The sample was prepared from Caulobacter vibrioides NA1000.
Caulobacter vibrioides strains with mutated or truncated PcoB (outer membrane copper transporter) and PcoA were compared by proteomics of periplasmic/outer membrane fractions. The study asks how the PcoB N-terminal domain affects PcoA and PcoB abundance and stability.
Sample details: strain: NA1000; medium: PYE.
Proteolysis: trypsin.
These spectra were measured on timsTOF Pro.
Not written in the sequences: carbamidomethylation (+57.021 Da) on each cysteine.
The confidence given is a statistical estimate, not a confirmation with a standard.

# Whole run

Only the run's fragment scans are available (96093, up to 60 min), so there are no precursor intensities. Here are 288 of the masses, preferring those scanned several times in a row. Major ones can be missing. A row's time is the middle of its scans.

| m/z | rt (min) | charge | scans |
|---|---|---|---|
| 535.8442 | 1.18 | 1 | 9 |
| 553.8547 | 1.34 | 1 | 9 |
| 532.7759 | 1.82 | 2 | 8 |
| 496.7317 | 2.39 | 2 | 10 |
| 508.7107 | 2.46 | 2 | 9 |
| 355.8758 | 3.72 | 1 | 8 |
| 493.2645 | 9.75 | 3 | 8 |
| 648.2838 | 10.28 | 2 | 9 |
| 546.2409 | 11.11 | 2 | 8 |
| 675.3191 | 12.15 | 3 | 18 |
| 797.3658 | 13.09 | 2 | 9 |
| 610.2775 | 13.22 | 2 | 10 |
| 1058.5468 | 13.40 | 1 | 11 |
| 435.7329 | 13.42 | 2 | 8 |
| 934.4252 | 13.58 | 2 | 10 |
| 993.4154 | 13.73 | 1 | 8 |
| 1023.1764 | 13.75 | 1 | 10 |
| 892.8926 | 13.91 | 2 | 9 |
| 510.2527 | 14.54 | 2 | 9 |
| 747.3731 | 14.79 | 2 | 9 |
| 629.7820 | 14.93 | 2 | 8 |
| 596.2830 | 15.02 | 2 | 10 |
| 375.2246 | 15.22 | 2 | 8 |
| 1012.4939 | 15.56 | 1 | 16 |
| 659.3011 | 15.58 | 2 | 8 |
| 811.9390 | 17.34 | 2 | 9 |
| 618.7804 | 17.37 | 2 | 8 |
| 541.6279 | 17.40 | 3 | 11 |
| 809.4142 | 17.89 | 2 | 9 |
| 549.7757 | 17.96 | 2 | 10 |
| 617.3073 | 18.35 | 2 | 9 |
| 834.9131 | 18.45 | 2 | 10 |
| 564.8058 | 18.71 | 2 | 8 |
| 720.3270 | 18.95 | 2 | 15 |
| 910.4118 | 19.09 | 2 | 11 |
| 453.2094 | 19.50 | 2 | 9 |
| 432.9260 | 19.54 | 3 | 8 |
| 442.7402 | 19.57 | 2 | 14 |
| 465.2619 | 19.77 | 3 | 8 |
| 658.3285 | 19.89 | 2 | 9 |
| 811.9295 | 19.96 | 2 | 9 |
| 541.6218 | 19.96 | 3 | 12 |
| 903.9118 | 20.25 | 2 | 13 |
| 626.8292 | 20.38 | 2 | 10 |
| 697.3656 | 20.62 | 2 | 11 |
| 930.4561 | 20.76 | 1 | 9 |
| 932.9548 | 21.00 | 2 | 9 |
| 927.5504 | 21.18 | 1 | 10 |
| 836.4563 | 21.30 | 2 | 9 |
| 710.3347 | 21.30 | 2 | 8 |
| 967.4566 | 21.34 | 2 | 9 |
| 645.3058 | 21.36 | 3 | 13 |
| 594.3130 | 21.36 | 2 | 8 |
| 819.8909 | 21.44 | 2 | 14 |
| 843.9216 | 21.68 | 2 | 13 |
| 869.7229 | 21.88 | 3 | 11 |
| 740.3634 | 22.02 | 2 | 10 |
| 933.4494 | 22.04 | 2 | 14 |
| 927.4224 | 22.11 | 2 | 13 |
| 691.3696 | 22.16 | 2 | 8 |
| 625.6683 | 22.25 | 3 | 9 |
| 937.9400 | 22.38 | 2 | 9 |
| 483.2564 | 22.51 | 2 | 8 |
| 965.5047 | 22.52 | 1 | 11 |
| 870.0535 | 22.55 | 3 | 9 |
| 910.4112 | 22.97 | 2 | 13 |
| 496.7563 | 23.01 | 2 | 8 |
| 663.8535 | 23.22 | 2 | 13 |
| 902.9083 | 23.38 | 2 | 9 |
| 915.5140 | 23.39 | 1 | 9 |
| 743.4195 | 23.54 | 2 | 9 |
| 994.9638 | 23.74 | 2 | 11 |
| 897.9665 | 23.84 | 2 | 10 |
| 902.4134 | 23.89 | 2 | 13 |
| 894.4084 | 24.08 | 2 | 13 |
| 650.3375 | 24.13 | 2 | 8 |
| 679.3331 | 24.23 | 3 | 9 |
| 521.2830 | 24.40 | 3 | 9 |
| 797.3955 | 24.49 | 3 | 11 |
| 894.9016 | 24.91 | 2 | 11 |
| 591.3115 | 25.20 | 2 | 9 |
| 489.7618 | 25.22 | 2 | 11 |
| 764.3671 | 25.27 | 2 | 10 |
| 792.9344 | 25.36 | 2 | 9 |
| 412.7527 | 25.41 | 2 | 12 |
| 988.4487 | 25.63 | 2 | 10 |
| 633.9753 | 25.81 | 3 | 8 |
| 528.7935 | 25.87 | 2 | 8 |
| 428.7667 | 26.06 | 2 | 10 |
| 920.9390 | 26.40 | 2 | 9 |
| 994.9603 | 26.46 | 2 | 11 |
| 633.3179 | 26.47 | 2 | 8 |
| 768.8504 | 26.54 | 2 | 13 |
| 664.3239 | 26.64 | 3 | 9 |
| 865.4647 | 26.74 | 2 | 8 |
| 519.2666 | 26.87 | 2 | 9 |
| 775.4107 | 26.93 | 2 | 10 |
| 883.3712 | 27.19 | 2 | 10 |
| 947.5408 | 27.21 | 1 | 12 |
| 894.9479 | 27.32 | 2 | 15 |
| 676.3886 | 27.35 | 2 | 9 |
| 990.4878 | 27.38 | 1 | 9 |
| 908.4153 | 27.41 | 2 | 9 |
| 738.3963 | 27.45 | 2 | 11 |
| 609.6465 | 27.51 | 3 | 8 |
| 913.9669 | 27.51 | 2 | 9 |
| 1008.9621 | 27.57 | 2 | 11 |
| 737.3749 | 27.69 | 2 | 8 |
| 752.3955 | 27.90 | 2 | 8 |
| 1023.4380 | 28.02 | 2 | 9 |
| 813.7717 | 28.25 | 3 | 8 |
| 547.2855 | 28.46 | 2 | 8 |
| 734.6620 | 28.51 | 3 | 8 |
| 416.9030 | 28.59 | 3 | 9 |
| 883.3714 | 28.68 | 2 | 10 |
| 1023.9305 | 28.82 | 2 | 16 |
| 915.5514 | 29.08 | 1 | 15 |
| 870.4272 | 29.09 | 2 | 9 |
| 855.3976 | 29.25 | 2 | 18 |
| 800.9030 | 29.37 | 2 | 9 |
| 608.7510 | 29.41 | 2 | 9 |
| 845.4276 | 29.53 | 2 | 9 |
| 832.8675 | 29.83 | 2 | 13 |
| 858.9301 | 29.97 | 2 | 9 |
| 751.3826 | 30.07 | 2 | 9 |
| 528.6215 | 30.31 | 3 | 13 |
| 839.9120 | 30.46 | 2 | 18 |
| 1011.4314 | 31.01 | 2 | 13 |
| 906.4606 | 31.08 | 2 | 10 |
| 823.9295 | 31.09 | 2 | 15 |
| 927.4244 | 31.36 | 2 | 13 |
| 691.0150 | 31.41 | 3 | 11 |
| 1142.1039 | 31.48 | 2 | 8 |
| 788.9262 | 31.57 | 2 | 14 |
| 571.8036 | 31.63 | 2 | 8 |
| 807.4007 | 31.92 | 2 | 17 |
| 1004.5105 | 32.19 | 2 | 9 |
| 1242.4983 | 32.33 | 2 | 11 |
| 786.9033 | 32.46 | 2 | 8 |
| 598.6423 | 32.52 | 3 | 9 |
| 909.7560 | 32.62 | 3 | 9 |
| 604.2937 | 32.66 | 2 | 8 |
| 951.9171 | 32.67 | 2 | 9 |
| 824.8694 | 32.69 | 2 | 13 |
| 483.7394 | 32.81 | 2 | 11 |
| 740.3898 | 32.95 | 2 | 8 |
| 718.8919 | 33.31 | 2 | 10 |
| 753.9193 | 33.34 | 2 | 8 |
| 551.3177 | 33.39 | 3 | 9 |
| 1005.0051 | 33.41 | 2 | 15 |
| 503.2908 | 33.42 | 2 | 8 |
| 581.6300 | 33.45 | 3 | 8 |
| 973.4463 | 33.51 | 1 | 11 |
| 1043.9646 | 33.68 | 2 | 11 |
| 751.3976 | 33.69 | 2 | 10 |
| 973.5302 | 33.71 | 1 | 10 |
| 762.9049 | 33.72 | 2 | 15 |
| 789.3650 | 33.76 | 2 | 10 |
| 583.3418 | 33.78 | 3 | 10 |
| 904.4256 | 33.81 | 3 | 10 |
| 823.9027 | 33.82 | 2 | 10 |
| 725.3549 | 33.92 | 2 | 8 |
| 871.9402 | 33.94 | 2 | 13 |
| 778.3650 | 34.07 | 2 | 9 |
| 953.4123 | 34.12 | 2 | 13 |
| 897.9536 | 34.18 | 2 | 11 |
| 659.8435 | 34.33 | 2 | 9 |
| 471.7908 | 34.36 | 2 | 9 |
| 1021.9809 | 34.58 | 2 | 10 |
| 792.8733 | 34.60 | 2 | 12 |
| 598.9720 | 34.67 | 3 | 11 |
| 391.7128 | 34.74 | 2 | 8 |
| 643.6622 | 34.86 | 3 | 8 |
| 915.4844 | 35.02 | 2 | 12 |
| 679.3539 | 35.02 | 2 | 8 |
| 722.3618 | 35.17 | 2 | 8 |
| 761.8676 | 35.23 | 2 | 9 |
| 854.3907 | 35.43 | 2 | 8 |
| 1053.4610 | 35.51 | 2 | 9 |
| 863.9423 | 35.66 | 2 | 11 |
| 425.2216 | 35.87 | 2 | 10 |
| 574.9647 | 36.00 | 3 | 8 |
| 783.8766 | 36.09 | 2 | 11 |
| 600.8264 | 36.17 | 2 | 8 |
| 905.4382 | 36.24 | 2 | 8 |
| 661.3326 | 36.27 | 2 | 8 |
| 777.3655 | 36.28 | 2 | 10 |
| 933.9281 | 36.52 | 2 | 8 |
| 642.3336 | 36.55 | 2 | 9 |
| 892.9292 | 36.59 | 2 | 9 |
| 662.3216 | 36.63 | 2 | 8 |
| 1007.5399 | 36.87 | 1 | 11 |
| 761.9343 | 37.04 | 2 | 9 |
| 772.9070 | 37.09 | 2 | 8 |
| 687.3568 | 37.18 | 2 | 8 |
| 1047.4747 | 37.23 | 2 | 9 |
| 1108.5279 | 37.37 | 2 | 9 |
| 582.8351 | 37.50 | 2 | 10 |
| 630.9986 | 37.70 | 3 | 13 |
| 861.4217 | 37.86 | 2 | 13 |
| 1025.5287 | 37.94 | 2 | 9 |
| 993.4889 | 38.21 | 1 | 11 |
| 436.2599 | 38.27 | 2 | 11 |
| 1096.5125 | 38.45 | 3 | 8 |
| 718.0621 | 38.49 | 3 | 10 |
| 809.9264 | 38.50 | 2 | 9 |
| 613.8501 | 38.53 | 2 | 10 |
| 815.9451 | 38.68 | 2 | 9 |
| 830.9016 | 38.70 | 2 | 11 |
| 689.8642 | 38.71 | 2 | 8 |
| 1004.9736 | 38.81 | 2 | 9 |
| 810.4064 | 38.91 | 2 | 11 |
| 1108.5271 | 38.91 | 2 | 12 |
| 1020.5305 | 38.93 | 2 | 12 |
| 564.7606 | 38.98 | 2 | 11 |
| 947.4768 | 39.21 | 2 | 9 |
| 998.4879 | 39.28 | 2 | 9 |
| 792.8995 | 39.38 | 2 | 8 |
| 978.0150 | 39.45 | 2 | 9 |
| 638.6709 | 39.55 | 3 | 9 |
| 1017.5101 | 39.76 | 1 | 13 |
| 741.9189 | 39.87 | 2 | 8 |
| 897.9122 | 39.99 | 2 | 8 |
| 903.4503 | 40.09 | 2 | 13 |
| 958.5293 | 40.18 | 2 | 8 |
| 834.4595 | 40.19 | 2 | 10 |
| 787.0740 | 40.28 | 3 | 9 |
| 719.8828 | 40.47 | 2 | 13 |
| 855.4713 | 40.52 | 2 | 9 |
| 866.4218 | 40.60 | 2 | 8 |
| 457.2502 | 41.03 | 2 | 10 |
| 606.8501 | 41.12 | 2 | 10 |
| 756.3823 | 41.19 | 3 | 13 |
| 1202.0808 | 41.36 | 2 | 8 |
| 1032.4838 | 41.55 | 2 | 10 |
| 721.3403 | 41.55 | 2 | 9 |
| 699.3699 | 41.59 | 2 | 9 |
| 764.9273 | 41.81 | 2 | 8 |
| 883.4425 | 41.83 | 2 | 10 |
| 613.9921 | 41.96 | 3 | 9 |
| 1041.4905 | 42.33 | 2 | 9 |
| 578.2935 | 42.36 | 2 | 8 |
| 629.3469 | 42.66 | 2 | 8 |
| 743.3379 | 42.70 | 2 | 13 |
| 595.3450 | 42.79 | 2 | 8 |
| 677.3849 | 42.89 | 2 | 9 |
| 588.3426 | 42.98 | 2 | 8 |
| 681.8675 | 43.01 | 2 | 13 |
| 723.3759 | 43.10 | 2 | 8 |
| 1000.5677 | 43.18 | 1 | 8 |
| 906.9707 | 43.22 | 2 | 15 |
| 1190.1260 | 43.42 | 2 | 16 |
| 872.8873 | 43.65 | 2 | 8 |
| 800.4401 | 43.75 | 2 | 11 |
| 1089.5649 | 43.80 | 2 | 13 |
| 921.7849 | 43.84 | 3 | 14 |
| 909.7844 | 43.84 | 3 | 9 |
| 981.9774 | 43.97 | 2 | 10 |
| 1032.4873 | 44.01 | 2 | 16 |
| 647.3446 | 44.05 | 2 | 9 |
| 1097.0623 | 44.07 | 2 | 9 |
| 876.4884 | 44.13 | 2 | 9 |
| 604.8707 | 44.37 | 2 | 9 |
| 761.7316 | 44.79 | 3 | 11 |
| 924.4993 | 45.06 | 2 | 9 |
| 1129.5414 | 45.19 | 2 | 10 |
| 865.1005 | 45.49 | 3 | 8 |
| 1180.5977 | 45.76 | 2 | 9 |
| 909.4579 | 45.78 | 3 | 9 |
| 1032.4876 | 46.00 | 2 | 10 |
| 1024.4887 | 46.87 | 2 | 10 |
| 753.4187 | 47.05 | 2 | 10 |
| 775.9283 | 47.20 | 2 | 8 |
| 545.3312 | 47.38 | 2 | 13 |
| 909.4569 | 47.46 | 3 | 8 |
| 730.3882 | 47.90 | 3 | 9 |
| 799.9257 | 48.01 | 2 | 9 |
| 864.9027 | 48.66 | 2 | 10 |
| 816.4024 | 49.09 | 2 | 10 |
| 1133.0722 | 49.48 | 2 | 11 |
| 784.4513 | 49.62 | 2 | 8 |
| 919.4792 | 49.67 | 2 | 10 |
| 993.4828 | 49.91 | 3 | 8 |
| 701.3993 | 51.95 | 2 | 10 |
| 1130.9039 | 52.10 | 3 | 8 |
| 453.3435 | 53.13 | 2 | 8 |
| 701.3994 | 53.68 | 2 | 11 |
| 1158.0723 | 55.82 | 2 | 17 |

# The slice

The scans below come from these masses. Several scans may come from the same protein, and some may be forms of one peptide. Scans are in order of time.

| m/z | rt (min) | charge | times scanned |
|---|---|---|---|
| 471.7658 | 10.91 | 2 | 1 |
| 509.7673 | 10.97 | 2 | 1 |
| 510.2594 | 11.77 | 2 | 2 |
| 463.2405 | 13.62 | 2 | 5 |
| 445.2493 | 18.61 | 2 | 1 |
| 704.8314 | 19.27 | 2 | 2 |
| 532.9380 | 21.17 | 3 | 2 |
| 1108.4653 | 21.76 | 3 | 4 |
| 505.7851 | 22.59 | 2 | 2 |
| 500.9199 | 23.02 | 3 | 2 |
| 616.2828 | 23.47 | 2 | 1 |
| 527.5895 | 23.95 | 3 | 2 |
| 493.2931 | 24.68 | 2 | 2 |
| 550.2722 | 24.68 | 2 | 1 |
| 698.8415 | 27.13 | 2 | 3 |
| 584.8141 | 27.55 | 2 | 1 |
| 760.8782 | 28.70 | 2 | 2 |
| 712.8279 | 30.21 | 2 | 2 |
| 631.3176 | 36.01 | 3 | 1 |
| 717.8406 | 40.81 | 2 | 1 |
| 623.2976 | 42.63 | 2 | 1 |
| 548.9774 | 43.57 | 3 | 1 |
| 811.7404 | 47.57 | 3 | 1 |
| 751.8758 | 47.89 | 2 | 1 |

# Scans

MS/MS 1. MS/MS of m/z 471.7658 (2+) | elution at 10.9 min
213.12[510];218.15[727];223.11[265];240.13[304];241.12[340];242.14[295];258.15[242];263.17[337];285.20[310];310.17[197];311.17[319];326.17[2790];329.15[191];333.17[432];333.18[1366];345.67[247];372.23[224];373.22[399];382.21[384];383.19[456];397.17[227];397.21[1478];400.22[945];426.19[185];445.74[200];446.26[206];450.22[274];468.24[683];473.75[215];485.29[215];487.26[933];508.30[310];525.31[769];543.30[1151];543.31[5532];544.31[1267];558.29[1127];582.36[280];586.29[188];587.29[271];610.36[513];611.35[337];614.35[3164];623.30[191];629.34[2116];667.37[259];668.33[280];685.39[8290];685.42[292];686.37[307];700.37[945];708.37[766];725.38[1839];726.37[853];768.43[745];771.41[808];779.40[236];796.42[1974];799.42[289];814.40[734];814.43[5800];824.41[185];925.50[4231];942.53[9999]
Call: KEAAPLDAK
Conf.: 99%
Alternatives: nothing close
Annotated peaks:
218.15 → y2
333.18 → y3
446.26 → y4
543.31 → y5
614.35 → y6
685.39 → y7
814.43 → y8
400.22 → b4
610.36 → b6
725.38 → b7
796.42 → b8
240.13 → b2-H2O
241.12 → b2-NH3
382.21 → b4-H2O
383.19 → b4-NH3
779.40 → b8-NH3
582.36 → a6
768.43 → a8
942.53 → parent
326.17 → internal PLD
397.21 → internal APLD

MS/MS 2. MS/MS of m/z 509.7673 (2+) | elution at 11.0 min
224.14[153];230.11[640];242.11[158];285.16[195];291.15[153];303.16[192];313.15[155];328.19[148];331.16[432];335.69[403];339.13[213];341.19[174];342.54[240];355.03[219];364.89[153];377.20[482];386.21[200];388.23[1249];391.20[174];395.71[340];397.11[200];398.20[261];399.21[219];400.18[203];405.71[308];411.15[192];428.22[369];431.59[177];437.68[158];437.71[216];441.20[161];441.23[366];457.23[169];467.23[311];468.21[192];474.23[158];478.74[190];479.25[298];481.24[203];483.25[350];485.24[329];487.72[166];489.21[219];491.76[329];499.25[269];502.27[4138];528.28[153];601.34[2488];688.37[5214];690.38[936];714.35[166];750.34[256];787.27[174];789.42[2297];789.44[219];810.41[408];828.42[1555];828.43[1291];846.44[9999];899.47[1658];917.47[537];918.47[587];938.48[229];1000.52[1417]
Call: TAGTSVNGGVR
Conf.: 99%
Alternatives: nothing close
Annotated peaks:
388.23 → y4
502.27 → y5
601.34 → y6
688.37 → y7
789.42 → y8
846.44 → y9
917.47 → y10
230.11 → b3
331.16 → b4
485.24 → y5-NH3
335.69 → y7-H2O 2+
386.21 → y8-H2O 2+
828.43 → y9-H2O
899.47 → y10-H2O
313.15 → b4-H2O
400.18 → b5-H2O
499.25 → b6-H2O
303.16 → a4
918.47 → y10 M+1

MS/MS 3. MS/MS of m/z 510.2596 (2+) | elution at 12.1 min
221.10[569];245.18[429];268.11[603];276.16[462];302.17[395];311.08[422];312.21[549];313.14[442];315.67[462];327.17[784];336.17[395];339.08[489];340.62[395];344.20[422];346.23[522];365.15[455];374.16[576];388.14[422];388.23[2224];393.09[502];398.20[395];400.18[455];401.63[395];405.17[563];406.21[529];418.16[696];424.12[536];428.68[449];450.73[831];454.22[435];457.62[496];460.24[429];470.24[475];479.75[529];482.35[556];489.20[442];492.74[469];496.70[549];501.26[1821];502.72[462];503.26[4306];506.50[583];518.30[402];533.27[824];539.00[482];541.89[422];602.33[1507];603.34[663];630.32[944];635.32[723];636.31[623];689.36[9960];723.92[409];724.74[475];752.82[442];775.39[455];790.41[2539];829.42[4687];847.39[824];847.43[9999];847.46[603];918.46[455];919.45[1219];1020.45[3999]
Relative to scan 2, this peptide measures about 0.98 Da heavier. Recurring here: that scan's y4. Moved by the same mass: that scan's y5 to 503.26, y6 to 602.33, y7 to 689.36, y8 to 790.41, y9 to 847.43.
Call: TAGTSVN(deam)GGVR
Conf.: 99%
Alternatives: nothing close
Annotated peaks:
388.23 → y4
503.26 → y5
602.33 → y6
689.36 → y7
790.41 → y8
847.43 → y9
918.46 → y10
829.42 → y9-H2O
450.73 → y10-H2O 2+
400.18 → b5-H2O
501.26 → parent-H2O 2+

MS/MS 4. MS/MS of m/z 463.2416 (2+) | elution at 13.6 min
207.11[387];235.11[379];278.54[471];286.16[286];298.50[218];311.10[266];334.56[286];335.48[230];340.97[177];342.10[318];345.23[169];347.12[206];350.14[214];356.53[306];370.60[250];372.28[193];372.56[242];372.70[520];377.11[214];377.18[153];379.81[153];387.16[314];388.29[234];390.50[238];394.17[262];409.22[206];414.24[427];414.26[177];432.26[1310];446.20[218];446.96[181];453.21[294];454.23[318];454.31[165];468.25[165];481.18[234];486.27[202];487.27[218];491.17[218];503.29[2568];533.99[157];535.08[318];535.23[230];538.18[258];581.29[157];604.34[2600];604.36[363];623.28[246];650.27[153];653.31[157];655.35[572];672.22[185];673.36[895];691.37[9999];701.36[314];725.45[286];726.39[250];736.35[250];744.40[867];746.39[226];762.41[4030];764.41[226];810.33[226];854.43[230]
Call: YASTASGLR
Conf.: 99%
Alternatives: nothing close
Annotated peaks:
345.23 → y3
432.26 → y4
503.29 → y5
604.34 → y6
691.37 → y7
762.41 → y8
235.11 → b2
414.24 → y4-H2O
486.27 → y5-NH3
673.36 → y7-H2O
744.40 → y8-H2O
372.70 → y8-H2O 2+
454.23 → parent-H2O 2+

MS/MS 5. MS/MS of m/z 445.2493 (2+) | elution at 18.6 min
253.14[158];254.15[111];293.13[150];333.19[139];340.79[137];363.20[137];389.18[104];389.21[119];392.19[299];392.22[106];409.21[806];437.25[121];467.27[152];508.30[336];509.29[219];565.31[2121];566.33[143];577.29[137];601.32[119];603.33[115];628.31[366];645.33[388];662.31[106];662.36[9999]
Call: QVPGVYAR
Conf.: 99%
Alternatives: nothing close
Annotated peaks:
409.21 → y3
508.30 → y4
565.31 → y5
662.36 → y6
392.19 → y3-NH3
645.33 → y6-NH3
254.15 → internal VPG

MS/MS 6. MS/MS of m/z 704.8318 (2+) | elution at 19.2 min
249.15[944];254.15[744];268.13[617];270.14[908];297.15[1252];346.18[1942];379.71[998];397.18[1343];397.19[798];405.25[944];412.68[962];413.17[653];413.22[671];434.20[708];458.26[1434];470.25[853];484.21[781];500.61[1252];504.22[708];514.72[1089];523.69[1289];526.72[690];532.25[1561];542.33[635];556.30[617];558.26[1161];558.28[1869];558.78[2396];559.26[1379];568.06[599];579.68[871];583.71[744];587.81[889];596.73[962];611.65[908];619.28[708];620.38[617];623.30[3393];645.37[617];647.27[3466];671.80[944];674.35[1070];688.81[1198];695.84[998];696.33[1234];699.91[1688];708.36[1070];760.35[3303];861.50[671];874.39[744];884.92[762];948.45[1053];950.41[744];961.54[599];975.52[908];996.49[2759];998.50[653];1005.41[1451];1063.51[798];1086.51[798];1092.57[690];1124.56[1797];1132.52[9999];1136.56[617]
Call: YLKDELDAN(deam)GNR
Conf.: 90%
Alternatives: nothing close
Annotated peaks:
346.18 → y3
532.25 → y5
647.27 → y6
760.35 → y7
1132.52 → y10
623.30 → y11 2+
405.25 → b3
948.45 → b8
1063.51 → b9
558.26 → y10-NH3 2+
249.15 → a2
695.84 → parent-H2O 2+
696.33 → parent-NH3 2+

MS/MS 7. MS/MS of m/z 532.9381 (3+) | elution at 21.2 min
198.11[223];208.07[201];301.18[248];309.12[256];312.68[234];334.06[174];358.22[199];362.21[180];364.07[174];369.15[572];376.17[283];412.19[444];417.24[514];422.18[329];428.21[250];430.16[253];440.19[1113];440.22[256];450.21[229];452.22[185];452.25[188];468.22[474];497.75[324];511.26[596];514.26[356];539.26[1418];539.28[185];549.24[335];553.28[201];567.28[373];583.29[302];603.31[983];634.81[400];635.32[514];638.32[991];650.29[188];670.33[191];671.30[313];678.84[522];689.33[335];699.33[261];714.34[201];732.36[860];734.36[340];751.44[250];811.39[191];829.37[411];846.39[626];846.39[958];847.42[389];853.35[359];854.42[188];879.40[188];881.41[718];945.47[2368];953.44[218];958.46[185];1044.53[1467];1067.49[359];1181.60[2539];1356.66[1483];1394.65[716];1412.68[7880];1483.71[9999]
Call: IAGSSHVVNEADLER
Conf.: 99%
Alternatives: nothing close
Annotated peaks:
417.24 → y3
603.31 → y5
732.36 → y6
846.39 → y7
945.47 → y8
1044.53 → y9
1181.60 → y10
634.81 → y11 2+
1412.68 → y13
1483.71 → y14
553.28 → b6
497.75 → b10 2+
514.26 → y4-H2O
714.34 → y6-H2O
829.37 → y7-NH3
1394.65 → y13-H2O
638.32 → b13-H2O 2+
369.15 → internal GSSH
430.16 → internal NEAD

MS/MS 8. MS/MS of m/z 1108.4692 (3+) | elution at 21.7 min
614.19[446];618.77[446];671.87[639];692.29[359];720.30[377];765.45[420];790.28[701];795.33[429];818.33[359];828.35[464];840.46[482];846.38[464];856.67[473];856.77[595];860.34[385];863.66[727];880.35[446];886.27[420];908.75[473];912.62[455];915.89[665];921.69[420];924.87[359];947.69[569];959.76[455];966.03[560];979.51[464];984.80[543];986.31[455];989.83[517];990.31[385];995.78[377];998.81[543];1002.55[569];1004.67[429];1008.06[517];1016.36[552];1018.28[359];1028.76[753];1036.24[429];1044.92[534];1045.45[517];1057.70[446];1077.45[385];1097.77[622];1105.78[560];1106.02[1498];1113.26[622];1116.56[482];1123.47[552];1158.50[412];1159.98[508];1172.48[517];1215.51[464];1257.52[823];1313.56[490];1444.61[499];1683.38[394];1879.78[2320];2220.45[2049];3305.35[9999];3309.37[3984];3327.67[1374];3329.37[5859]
Call: QSSNSGQRPNDASDPACGGMANLNTTCGNEGR
Conf.: 60%
Alternatives: nothing close
Annotated peaks:
1879.78 → y18
1444.61 → b14
1044.92 → b21 2+
1215.51 → b24 2+
1257.52 → b25-NH3 2+

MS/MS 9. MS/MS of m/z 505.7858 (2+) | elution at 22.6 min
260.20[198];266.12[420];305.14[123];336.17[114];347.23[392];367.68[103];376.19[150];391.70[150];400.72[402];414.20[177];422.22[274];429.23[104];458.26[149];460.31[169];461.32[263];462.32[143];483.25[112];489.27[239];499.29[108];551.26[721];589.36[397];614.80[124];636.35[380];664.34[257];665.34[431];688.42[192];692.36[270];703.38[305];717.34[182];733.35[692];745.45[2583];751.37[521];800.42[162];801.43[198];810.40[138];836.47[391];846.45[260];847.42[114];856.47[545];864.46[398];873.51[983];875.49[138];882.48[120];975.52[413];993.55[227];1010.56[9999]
Call: HQGVELSLK
Conf.: 99%
Alternatives: nothing close
Annotated peaks:
260.20 → y2
347.23 → y3
460.31 → y4
589.36 → y5
688.42 → y6
745.45 → y7
873.51 → y8
266.12 → b2
422.22 → b4
551.26 → b5
664.34 → b6
751.37 → b7
376.19 → b7 2+
864.46 → b8
856.47 → y8-NH3
305.14 → b3-H2O
733.35 → b7-H2O
367.68 → b7-NH3 2+
846.45 → b8-H2O
847.42 → b8-NH3
636.35 → a6
1010.56 → parent
414.20 → internal QGVE
429.23 → internal VELS

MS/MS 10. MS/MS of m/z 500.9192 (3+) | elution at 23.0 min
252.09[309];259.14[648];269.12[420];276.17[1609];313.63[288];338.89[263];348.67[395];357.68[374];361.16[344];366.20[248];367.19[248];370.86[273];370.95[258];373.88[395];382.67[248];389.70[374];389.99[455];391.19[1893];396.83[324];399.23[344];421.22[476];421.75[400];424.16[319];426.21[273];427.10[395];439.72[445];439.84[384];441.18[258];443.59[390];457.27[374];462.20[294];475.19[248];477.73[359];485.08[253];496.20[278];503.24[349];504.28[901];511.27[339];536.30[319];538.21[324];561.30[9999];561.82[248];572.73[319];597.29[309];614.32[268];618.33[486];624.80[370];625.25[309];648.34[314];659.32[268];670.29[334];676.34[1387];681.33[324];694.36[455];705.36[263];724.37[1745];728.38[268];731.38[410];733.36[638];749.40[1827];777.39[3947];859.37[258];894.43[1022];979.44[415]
Call: LREYNTYGLDTR
Conf.: 99%
Alternatives: nothing close
Annotated peaks:
276.17 → y2
391.19 → y3
504.28 → y4
561.30 → y5
724.37 → y6
399.23 → b3
676.34 → b5
777.39 → b6
259.14 → y2-NH3
659.32 → b5-NH3
979.44 → b8-H2O

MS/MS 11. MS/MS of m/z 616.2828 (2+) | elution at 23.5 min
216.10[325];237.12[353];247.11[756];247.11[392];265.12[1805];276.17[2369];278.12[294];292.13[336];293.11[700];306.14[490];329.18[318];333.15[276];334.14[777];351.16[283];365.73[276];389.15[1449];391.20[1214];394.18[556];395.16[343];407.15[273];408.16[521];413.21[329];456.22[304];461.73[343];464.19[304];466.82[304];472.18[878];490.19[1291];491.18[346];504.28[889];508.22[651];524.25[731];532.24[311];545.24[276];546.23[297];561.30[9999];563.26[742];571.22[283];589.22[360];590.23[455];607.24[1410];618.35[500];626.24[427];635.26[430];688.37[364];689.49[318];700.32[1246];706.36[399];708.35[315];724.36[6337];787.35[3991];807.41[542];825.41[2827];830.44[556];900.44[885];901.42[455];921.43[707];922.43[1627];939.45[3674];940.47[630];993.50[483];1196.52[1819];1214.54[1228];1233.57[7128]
Against scan 10, the neutral mass is about 269.18 Da lighter. The peaks in common include scan 10's y2, y3, y4, y5 and y6. Moved by the same mass: that scan's b5 to 407.15 (b3 here).
Call: EYNTYGLDTR
Conf.: 99%
Alternatives: nothing close
Annotated peaks:
276.17 → y2
391.20 → y3
504.28 → y4
561.30 → y5
724.36 → y6
825.41 → y7
413.21 → y7 2+
939.45 → y8
293.11 → b2
407.15 → b3
706.36 → y6-H2O
807.41 → y7-H2O
921.43 → y8-H2O
922.43 → y8-NH3
389.15 → b3-H2O
490.19 → b4-H2O
491.18 → b4-NH3
265.12 → a2

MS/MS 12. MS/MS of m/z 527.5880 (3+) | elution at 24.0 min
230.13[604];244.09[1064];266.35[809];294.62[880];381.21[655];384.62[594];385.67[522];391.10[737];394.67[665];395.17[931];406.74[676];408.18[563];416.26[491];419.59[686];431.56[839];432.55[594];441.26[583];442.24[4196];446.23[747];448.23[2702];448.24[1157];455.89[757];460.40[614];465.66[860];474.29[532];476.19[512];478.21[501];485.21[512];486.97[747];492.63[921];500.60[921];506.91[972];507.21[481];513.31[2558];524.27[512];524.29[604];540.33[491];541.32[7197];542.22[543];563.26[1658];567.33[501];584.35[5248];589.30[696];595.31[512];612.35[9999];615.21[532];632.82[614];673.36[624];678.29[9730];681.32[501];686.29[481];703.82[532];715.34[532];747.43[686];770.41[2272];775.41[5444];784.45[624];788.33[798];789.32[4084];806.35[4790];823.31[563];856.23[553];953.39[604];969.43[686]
Call: RDLGVAYQDDCIR
Conf.: 99%
Alternatives: nothing close
Annotated peaks:
448.23 → y3
563.26 → y4
678.29 → y5
806.35 → y6
485.21 → y7 2+
442.24 → b4
541.32 → b5
612.35 → b6
775.41 → b7
703.82 → b12 2+
788.33 → y6-H2O
789.32 → y6-NH3
394.67 → y6-H2O 2+
395.17 → y6-NH3 2+
524.29 → b5-NH3
595.31 → b6-NH3
513.31 → a5
584.35 → a6
244.09 → internal QD

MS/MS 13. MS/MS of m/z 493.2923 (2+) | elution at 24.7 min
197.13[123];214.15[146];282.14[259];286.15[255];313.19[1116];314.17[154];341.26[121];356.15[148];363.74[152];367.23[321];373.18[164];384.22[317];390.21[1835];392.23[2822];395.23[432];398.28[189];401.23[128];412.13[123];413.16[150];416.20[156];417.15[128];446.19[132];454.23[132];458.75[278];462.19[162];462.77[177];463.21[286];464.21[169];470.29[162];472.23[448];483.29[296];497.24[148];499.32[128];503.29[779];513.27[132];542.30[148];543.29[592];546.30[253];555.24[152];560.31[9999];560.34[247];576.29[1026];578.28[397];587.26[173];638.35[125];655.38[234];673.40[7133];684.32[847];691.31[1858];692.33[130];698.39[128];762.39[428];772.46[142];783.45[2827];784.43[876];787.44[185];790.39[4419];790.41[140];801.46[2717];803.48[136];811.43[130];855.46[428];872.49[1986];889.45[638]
Call: LAQIGLSQR
Conf.: 99%
Alternatives: nothing close
Annotated peaks:
390.21 → y3
503.29 → y4
560.31 → y5
673.40 → y6
801.46 → y7
401.23 → y7 2+
872.49 → y8
313.19 → b3
483.29 → b5
286.15 → y2-NH3
373.18 → y3-NH3
542.30 → y5-H2O
543.29 → y5-NH3
655.38 → y6-H2O
783.45 → y7-H2O
784.43 → y7-NH3
392.23 → y7-H2O 2+
855.46 → y8-NH3

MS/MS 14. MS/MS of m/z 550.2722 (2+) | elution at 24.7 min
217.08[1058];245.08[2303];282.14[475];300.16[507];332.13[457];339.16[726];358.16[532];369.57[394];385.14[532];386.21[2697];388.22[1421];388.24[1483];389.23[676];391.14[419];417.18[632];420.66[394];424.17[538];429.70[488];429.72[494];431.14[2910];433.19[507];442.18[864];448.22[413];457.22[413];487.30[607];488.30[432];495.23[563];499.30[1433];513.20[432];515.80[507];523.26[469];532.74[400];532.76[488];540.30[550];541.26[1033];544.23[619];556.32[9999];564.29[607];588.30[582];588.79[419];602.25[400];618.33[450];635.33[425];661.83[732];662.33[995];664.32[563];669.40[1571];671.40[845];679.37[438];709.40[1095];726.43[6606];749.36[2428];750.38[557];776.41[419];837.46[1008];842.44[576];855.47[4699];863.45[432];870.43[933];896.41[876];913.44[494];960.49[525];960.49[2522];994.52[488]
Call: DEEGLGLRPN
Conf.: 99%
Alternatives: nothing close
Annotated peaks:
386.21 → y3
499.30 → y4
556.32 → y5
669.40 → y6
726.43 → y7
855.47 → y8
245.08 → b2
431.14 → b4
544.23 → b5
870.43 → b8
709.40 → y7-NH3
837.46 → y8-H2O
217.08 → a2
842.44 → a8
541.26 → parent-H2O 2+
282.14 → internal EGL-H2O
300.16 → internal EGL

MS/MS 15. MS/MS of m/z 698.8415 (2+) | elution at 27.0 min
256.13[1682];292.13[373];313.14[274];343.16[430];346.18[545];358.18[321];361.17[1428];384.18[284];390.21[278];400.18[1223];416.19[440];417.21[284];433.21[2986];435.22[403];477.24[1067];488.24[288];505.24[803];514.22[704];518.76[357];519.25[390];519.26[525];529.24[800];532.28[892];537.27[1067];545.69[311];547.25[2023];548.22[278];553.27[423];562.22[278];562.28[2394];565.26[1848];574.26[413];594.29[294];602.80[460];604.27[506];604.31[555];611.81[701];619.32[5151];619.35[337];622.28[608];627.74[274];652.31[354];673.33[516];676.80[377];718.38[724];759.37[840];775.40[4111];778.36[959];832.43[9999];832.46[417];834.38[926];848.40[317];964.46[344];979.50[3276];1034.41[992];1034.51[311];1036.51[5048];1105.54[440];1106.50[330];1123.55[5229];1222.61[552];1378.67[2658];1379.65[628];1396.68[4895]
Call: SSVSGFGGVSVSGNR
Conf.: 99%
Alternatives: nothing close
Annotated peaks:
346.18 → y3
433.21 → y4
532.28 → y5
619.32 → y6
718.38 → y7
775.40 → y8
832.43 → y9
979.50 → y10
1036.51 → y11
518.76 → y11 2+
1123.55 → y12
562.28 → y12 2+
1222.61 → y13
611.81 → y13 2+
361.17 → b4
565.26 → b6
622.28 → b7
964.46 → b11
416.19 → y4-NH3
1105.54 → y12-H2O
553.27 → y12-H2O 2+
602.80 → y13-H2O 2+
256.13 → b3-H2O
343.16 → b4-H2O
400.18 → b5-H2O
547.25 → b6-H2O
604.27 → b7-H2O
537.27 → a6
594.29 → a7
1396.68 → parent
292.13 → internal SGF

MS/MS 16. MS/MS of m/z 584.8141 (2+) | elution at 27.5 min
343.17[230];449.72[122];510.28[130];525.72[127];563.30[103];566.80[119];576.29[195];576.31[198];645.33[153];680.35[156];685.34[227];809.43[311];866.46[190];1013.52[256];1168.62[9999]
Call: RFSVTAFGQR
Conf.: 60%
Alternatives: nothing close
Annotated peaks:
809.43 → b7
866.46 → b8
343.17 → y3-NH3
645.33 → b6-NH3
576.31 → parent-NH3 2+
1168.62 → parent

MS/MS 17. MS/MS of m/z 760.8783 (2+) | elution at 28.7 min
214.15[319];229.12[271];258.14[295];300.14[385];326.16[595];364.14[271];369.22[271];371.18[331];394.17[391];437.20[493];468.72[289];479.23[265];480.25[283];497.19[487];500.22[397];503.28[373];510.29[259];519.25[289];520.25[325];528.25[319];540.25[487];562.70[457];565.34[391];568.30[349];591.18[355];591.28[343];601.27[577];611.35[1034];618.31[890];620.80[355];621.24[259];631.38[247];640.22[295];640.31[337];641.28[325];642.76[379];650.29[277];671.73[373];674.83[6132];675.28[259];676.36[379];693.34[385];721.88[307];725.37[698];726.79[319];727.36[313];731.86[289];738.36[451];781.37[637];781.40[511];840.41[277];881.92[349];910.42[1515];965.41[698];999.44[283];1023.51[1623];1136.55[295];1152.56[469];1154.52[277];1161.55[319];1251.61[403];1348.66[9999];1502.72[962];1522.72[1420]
Call: no peptide assigned

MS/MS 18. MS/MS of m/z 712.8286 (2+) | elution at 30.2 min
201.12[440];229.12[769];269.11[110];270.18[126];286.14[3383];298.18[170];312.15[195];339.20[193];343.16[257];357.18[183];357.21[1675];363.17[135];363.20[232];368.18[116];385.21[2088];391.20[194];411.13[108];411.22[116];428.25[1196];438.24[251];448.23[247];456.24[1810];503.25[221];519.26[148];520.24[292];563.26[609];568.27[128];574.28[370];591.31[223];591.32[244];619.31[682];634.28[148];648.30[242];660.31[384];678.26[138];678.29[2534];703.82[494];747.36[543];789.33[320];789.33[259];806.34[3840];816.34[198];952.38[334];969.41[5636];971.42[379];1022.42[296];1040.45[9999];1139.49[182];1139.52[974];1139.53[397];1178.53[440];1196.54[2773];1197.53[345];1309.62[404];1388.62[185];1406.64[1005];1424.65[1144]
Compared with scan 12, the neutral mass is about 156.10 Da lighter. Shared peaks include scan 12's y3, y4, y5 and y6. Shifted by that mass: scan 12's b4 to 286.14 (b3 here), b5 to 385.21 (b4 here), b6 to 456.24 (b5 here), b7 to 619.31 (b6 here).
Call: DLGVAYQDDCIR
Conf.: 99%
Alternatives: nothing close
Annotated peaks:
448.23 → y3
563.26 → y4
678.29 → y5
806.34 → y6
969.41 → y7
1040.45 → y8
1139.52 → y9
1196.54 → y10
1309.62 → y11
229.12 → b2
286.14 → b3
385.21 → b4
456.24 → b5
619.31 → b6
747.36 → b7
789.33 → y6-NH3
952.38 → y7-NH3
1022.42 → y8-H2O
1178.53 → y10-H2O
438.24 → b5-H2O
201.12 → a2
357.21 → a4
428.25 → a5
591.32 → a6
703.82 → parent-H2O 2+
1424.65 → parent
363.17 → internal AYQ
391.20 → internal GVAY

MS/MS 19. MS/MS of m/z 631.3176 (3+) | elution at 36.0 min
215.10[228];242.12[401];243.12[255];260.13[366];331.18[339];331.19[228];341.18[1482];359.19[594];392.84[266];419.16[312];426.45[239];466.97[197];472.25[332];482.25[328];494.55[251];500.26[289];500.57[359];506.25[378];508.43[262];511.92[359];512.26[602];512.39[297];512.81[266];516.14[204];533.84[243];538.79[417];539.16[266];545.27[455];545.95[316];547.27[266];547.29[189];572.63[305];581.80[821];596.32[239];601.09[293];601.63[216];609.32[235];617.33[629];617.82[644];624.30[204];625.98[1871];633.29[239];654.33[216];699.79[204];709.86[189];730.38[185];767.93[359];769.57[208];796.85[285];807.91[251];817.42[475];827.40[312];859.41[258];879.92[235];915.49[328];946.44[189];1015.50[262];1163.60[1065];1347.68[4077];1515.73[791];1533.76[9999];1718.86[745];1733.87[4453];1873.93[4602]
Call: SATVWNASLNTRPFGDR
Conf.: 90%
Alternatives: nothing close
Annotated peaks:
581.80 → y10 2+
617.33 → y11 2+
1347.68 → y12
1533.76 → y13
1733.87 → y15
260.13 → b3
359.19 → b4
545.27 → b5
859.41 → b16 2+
1515.73 → y13-H2O
807.91 → y14-H2O 2+
242.12 → b3-H2O
341.18 → b4-H2O
617.82 → y11 2+ M+1

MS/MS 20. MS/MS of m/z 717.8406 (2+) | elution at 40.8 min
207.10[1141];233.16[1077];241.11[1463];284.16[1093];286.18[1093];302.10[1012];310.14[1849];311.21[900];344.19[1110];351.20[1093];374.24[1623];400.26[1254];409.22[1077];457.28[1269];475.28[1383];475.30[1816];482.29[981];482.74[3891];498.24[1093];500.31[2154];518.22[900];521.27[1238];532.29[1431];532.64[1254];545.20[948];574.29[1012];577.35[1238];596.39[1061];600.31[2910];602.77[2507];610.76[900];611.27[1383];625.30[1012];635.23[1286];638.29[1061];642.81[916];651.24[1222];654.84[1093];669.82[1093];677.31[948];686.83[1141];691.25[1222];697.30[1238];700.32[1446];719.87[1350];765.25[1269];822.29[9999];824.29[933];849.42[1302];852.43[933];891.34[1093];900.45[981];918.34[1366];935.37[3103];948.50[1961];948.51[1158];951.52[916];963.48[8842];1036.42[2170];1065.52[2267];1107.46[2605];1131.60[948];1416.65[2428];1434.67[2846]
Call: LTLATLGDTGYSSN + a sodium ion in place of a proton (+21.982 Da) (site open)
Conf.: 40%
Alternatives: nothing close
Annotated peaks:
822.29 → y8
935.37 → y9
1036.42 → y10
1107.46 → y11
500.31 → b5
918.34 → y9-NH3
482.29 → b5-H2O
1434.67 → parent
286.18 → internal TLA

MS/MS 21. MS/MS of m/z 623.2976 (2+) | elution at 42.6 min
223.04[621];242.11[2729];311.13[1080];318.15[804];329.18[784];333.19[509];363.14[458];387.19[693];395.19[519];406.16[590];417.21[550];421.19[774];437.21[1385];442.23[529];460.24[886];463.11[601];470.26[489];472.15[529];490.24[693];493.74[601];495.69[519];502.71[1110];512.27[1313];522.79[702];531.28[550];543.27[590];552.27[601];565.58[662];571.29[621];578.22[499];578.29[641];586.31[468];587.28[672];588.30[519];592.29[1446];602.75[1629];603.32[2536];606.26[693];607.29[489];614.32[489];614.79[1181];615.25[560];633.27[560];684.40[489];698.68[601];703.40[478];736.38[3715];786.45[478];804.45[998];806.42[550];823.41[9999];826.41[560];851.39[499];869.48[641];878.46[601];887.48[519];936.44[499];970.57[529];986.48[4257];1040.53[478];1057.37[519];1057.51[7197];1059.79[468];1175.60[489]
Call: TSAYSLWFDR
Conf.: 99%
Alternatives: nothing close
Annotated peaks:
437.21 → y3
736.38 → y5
823.41 → y6
986.48 → y7
493.74 → y7 2+
1057.51 → y8
606.26 → y4-NH3
242.11 → b3-H2O
614.79 → parent-NH3 2+

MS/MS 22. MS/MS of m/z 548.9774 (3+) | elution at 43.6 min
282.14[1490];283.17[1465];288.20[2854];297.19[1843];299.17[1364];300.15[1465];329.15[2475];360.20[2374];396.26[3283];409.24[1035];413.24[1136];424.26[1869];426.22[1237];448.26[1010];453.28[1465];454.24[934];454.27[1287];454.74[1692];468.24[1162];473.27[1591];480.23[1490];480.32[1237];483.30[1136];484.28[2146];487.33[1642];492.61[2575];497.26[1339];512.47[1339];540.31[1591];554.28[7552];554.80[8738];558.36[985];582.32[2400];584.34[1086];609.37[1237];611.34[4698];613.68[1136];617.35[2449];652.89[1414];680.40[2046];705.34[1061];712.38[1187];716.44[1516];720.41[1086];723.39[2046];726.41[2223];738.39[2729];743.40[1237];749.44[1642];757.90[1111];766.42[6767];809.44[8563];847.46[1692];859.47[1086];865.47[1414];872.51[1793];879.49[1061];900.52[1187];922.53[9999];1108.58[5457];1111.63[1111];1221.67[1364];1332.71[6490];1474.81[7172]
Call: IGGPVLGELAAIGHANR
Conf.: 99%
Alternatives: nothing close
Annotated peaks:
360.20 → y3
497.26 → y4
554.28 → y5
738.39 → y7
809.44 → y8
922.53 → y9
1108.58 → y11
554.80 → y11 2+
1221.67 → y12
611.34 → y12 2+
473.27 → y14 3+
1474.81 → y15
766.42 → y16 2+
424.26 → b5
723.39 → b8
480.23 → y4-NH3
757.90 → y16-NH3 2+
396.26 → a5
282.14 → internal LGE-H2O
300.15 → internal LGE

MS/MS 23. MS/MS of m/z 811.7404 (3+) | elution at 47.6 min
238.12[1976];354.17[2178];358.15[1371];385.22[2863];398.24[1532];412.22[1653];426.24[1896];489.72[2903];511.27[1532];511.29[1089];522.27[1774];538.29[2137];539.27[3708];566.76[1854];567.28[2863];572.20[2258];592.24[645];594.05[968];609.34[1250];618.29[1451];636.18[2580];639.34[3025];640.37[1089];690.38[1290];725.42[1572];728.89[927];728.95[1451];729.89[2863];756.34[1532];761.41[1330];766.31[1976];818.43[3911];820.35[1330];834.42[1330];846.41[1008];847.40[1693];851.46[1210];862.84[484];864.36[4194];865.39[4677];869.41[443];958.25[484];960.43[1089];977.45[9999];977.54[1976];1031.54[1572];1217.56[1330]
Call: MDFENQVIPASVAGGVGATLTNGGK
Conf.: 90%
Alternatives: nothing close
Annotated peaks:
690.38 → y7
761.41 → y8
818.43 → y9
1031.54 → y12
728.89 → y17 2+
864.36 → b7
977.45 → b8
960.43 → b8-NH3
426.24 → internal PASVA

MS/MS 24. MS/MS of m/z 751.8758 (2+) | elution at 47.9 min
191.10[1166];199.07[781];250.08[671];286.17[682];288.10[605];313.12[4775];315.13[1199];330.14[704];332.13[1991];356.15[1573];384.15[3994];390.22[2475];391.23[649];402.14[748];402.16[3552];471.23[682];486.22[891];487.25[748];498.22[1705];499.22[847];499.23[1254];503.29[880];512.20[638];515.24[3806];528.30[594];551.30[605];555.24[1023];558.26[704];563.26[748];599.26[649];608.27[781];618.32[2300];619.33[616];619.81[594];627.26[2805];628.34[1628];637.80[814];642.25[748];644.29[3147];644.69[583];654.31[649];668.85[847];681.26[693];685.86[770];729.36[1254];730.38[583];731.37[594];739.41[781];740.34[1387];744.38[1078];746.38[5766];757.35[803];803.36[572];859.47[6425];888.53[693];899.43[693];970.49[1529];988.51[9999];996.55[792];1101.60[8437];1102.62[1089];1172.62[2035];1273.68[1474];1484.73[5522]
Call: DNTALEIQDLWGK
Conf.: 99%
Alternatives: nothing close
Annotated peaks:
390.22 → y3
503.29 → y4
618.32 → y5
746.38 → y6
859.47 → y7
988.51 → y8
1101.60 → y9
551.30 → y9 2+
1172.62 → y10
1273.68 → y11
402.16 → b4
515.24 → b5
644.29 → b6
729.36 → y6-NH3
970.49 → y8-H2O
628.34 → y11-H2O 2+
313.12 → b3-H2O
384.15 → b4-H2O
498.22 → b5-NH3
627.26 → b6-NH3
740.34 → b7-NH3
487.25 → a5
486.22 → internal EIQD

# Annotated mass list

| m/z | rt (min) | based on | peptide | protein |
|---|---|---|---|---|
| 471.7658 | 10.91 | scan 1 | KEAAPLDAK | TonB-dependent receptor (A0A0H3C625) |
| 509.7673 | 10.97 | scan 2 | TAGTSVNGGVR | TonB-dependent receptor (A0A0H3C625) |
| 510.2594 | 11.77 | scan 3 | TAGTSVN(deam)GGVR | TonB-dependent receptor (A0A0H3C625) |
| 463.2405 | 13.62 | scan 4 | YASTASGLR | lptD |
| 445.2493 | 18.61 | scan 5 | QVPGVYAR | TonB-dependent receptor (A0A0H3C625) |
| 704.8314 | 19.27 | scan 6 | YLKDELDAN(deam)GNR | lptD |
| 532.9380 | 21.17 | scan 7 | IAGSSHVVNEADLER | TonB-dependent receptor (A0A0H3C625) |
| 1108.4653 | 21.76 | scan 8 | QSSNSGQRPNDASDPACGGMANLNTTCGNEGR (uncertain) | TonB-dependent receptor (A0A0H3C625), if the peptide is right |
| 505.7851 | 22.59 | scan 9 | HQGVELSLK | TonB-dependent receptor (A0A0H3C625) |
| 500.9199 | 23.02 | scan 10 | LREYNTYGLDTR | TonB-dependent receptor (A0A0H3C625) |
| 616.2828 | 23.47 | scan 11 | EYNTYGLDTR | TonB-dependent receptor (A0A0H3C625) |
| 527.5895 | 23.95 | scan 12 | RDLGVAYQDDCIR | lptD |
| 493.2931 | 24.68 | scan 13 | LAQIGLSQR | TonB-dependent receptor (A0A0H3C625) |
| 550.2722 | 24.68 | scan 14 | DEEGLGLRPN | TonB-dependent receptor (A0A0H3C625) |
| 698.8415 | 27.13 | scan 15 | SSVSGFGGVSVSGNR | TonB-dependent receptor (A0A0H3C625) |
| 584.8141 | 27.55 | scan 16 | RFSVTAFGQR (uncertain) | lptD, if the peptide is right |
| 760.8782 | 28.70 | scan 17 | unlabelled | - |
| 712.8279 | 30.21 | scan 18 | DLGVAYQDDCIR | lptD |
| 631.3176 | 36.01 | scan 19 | SATVWNASLNTRPFGDR | TonB-dependent receptor (A0A0H3C625) |
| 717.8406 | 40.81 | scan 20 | LTLATLGDTGYSSN with a sodium ion in place of a proton (+21.982 Da) (unlocalised) (only a guess) | lptD, if the peptide is right |
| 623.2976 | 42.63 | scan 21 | TSAYSLWFDR | TonB-dependent receptor (A0A0H3C625) |
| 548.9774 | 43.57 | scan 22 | IGGPVLGELAAIGHANR | TonB-dependent receptor (A0A0H3C625) |
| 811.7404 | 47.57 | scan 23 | MDFENQVIPASVAGGVGATLTNGGK | TonB-dependent receptor (A0A0H3C625) |
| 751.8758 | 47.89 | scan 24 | DNTALEIQDLWGK | TonB-dependent receptor (A0A0H3C625) |

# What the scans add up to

- Scans 1, 2, 3, 5, 7, 9, 10, 11, 13, 14, 15, 19, 21, 22, 23 and 24: 15 peptides of TonB-dependent receptor (CCNA_00138, A0A0H3C625). These scans cover residues 33-41, 61-75, 87-104, 200-216, 224-236, 307-316, 353-364, 403-413, 538-562, 565-573, 607-621, 675-691 and 721-729 of its 730 residues. Scan 8 may belong here too.
- Scans 4, 6, 12 and 18: 4 peptides of LPS-assembly protein LptD (lptD, A0A0H3CA88). These scans cover residues 709-720, 754-766 and 777-785 of its 809 residues. Scans 16 and 20 may belong here too.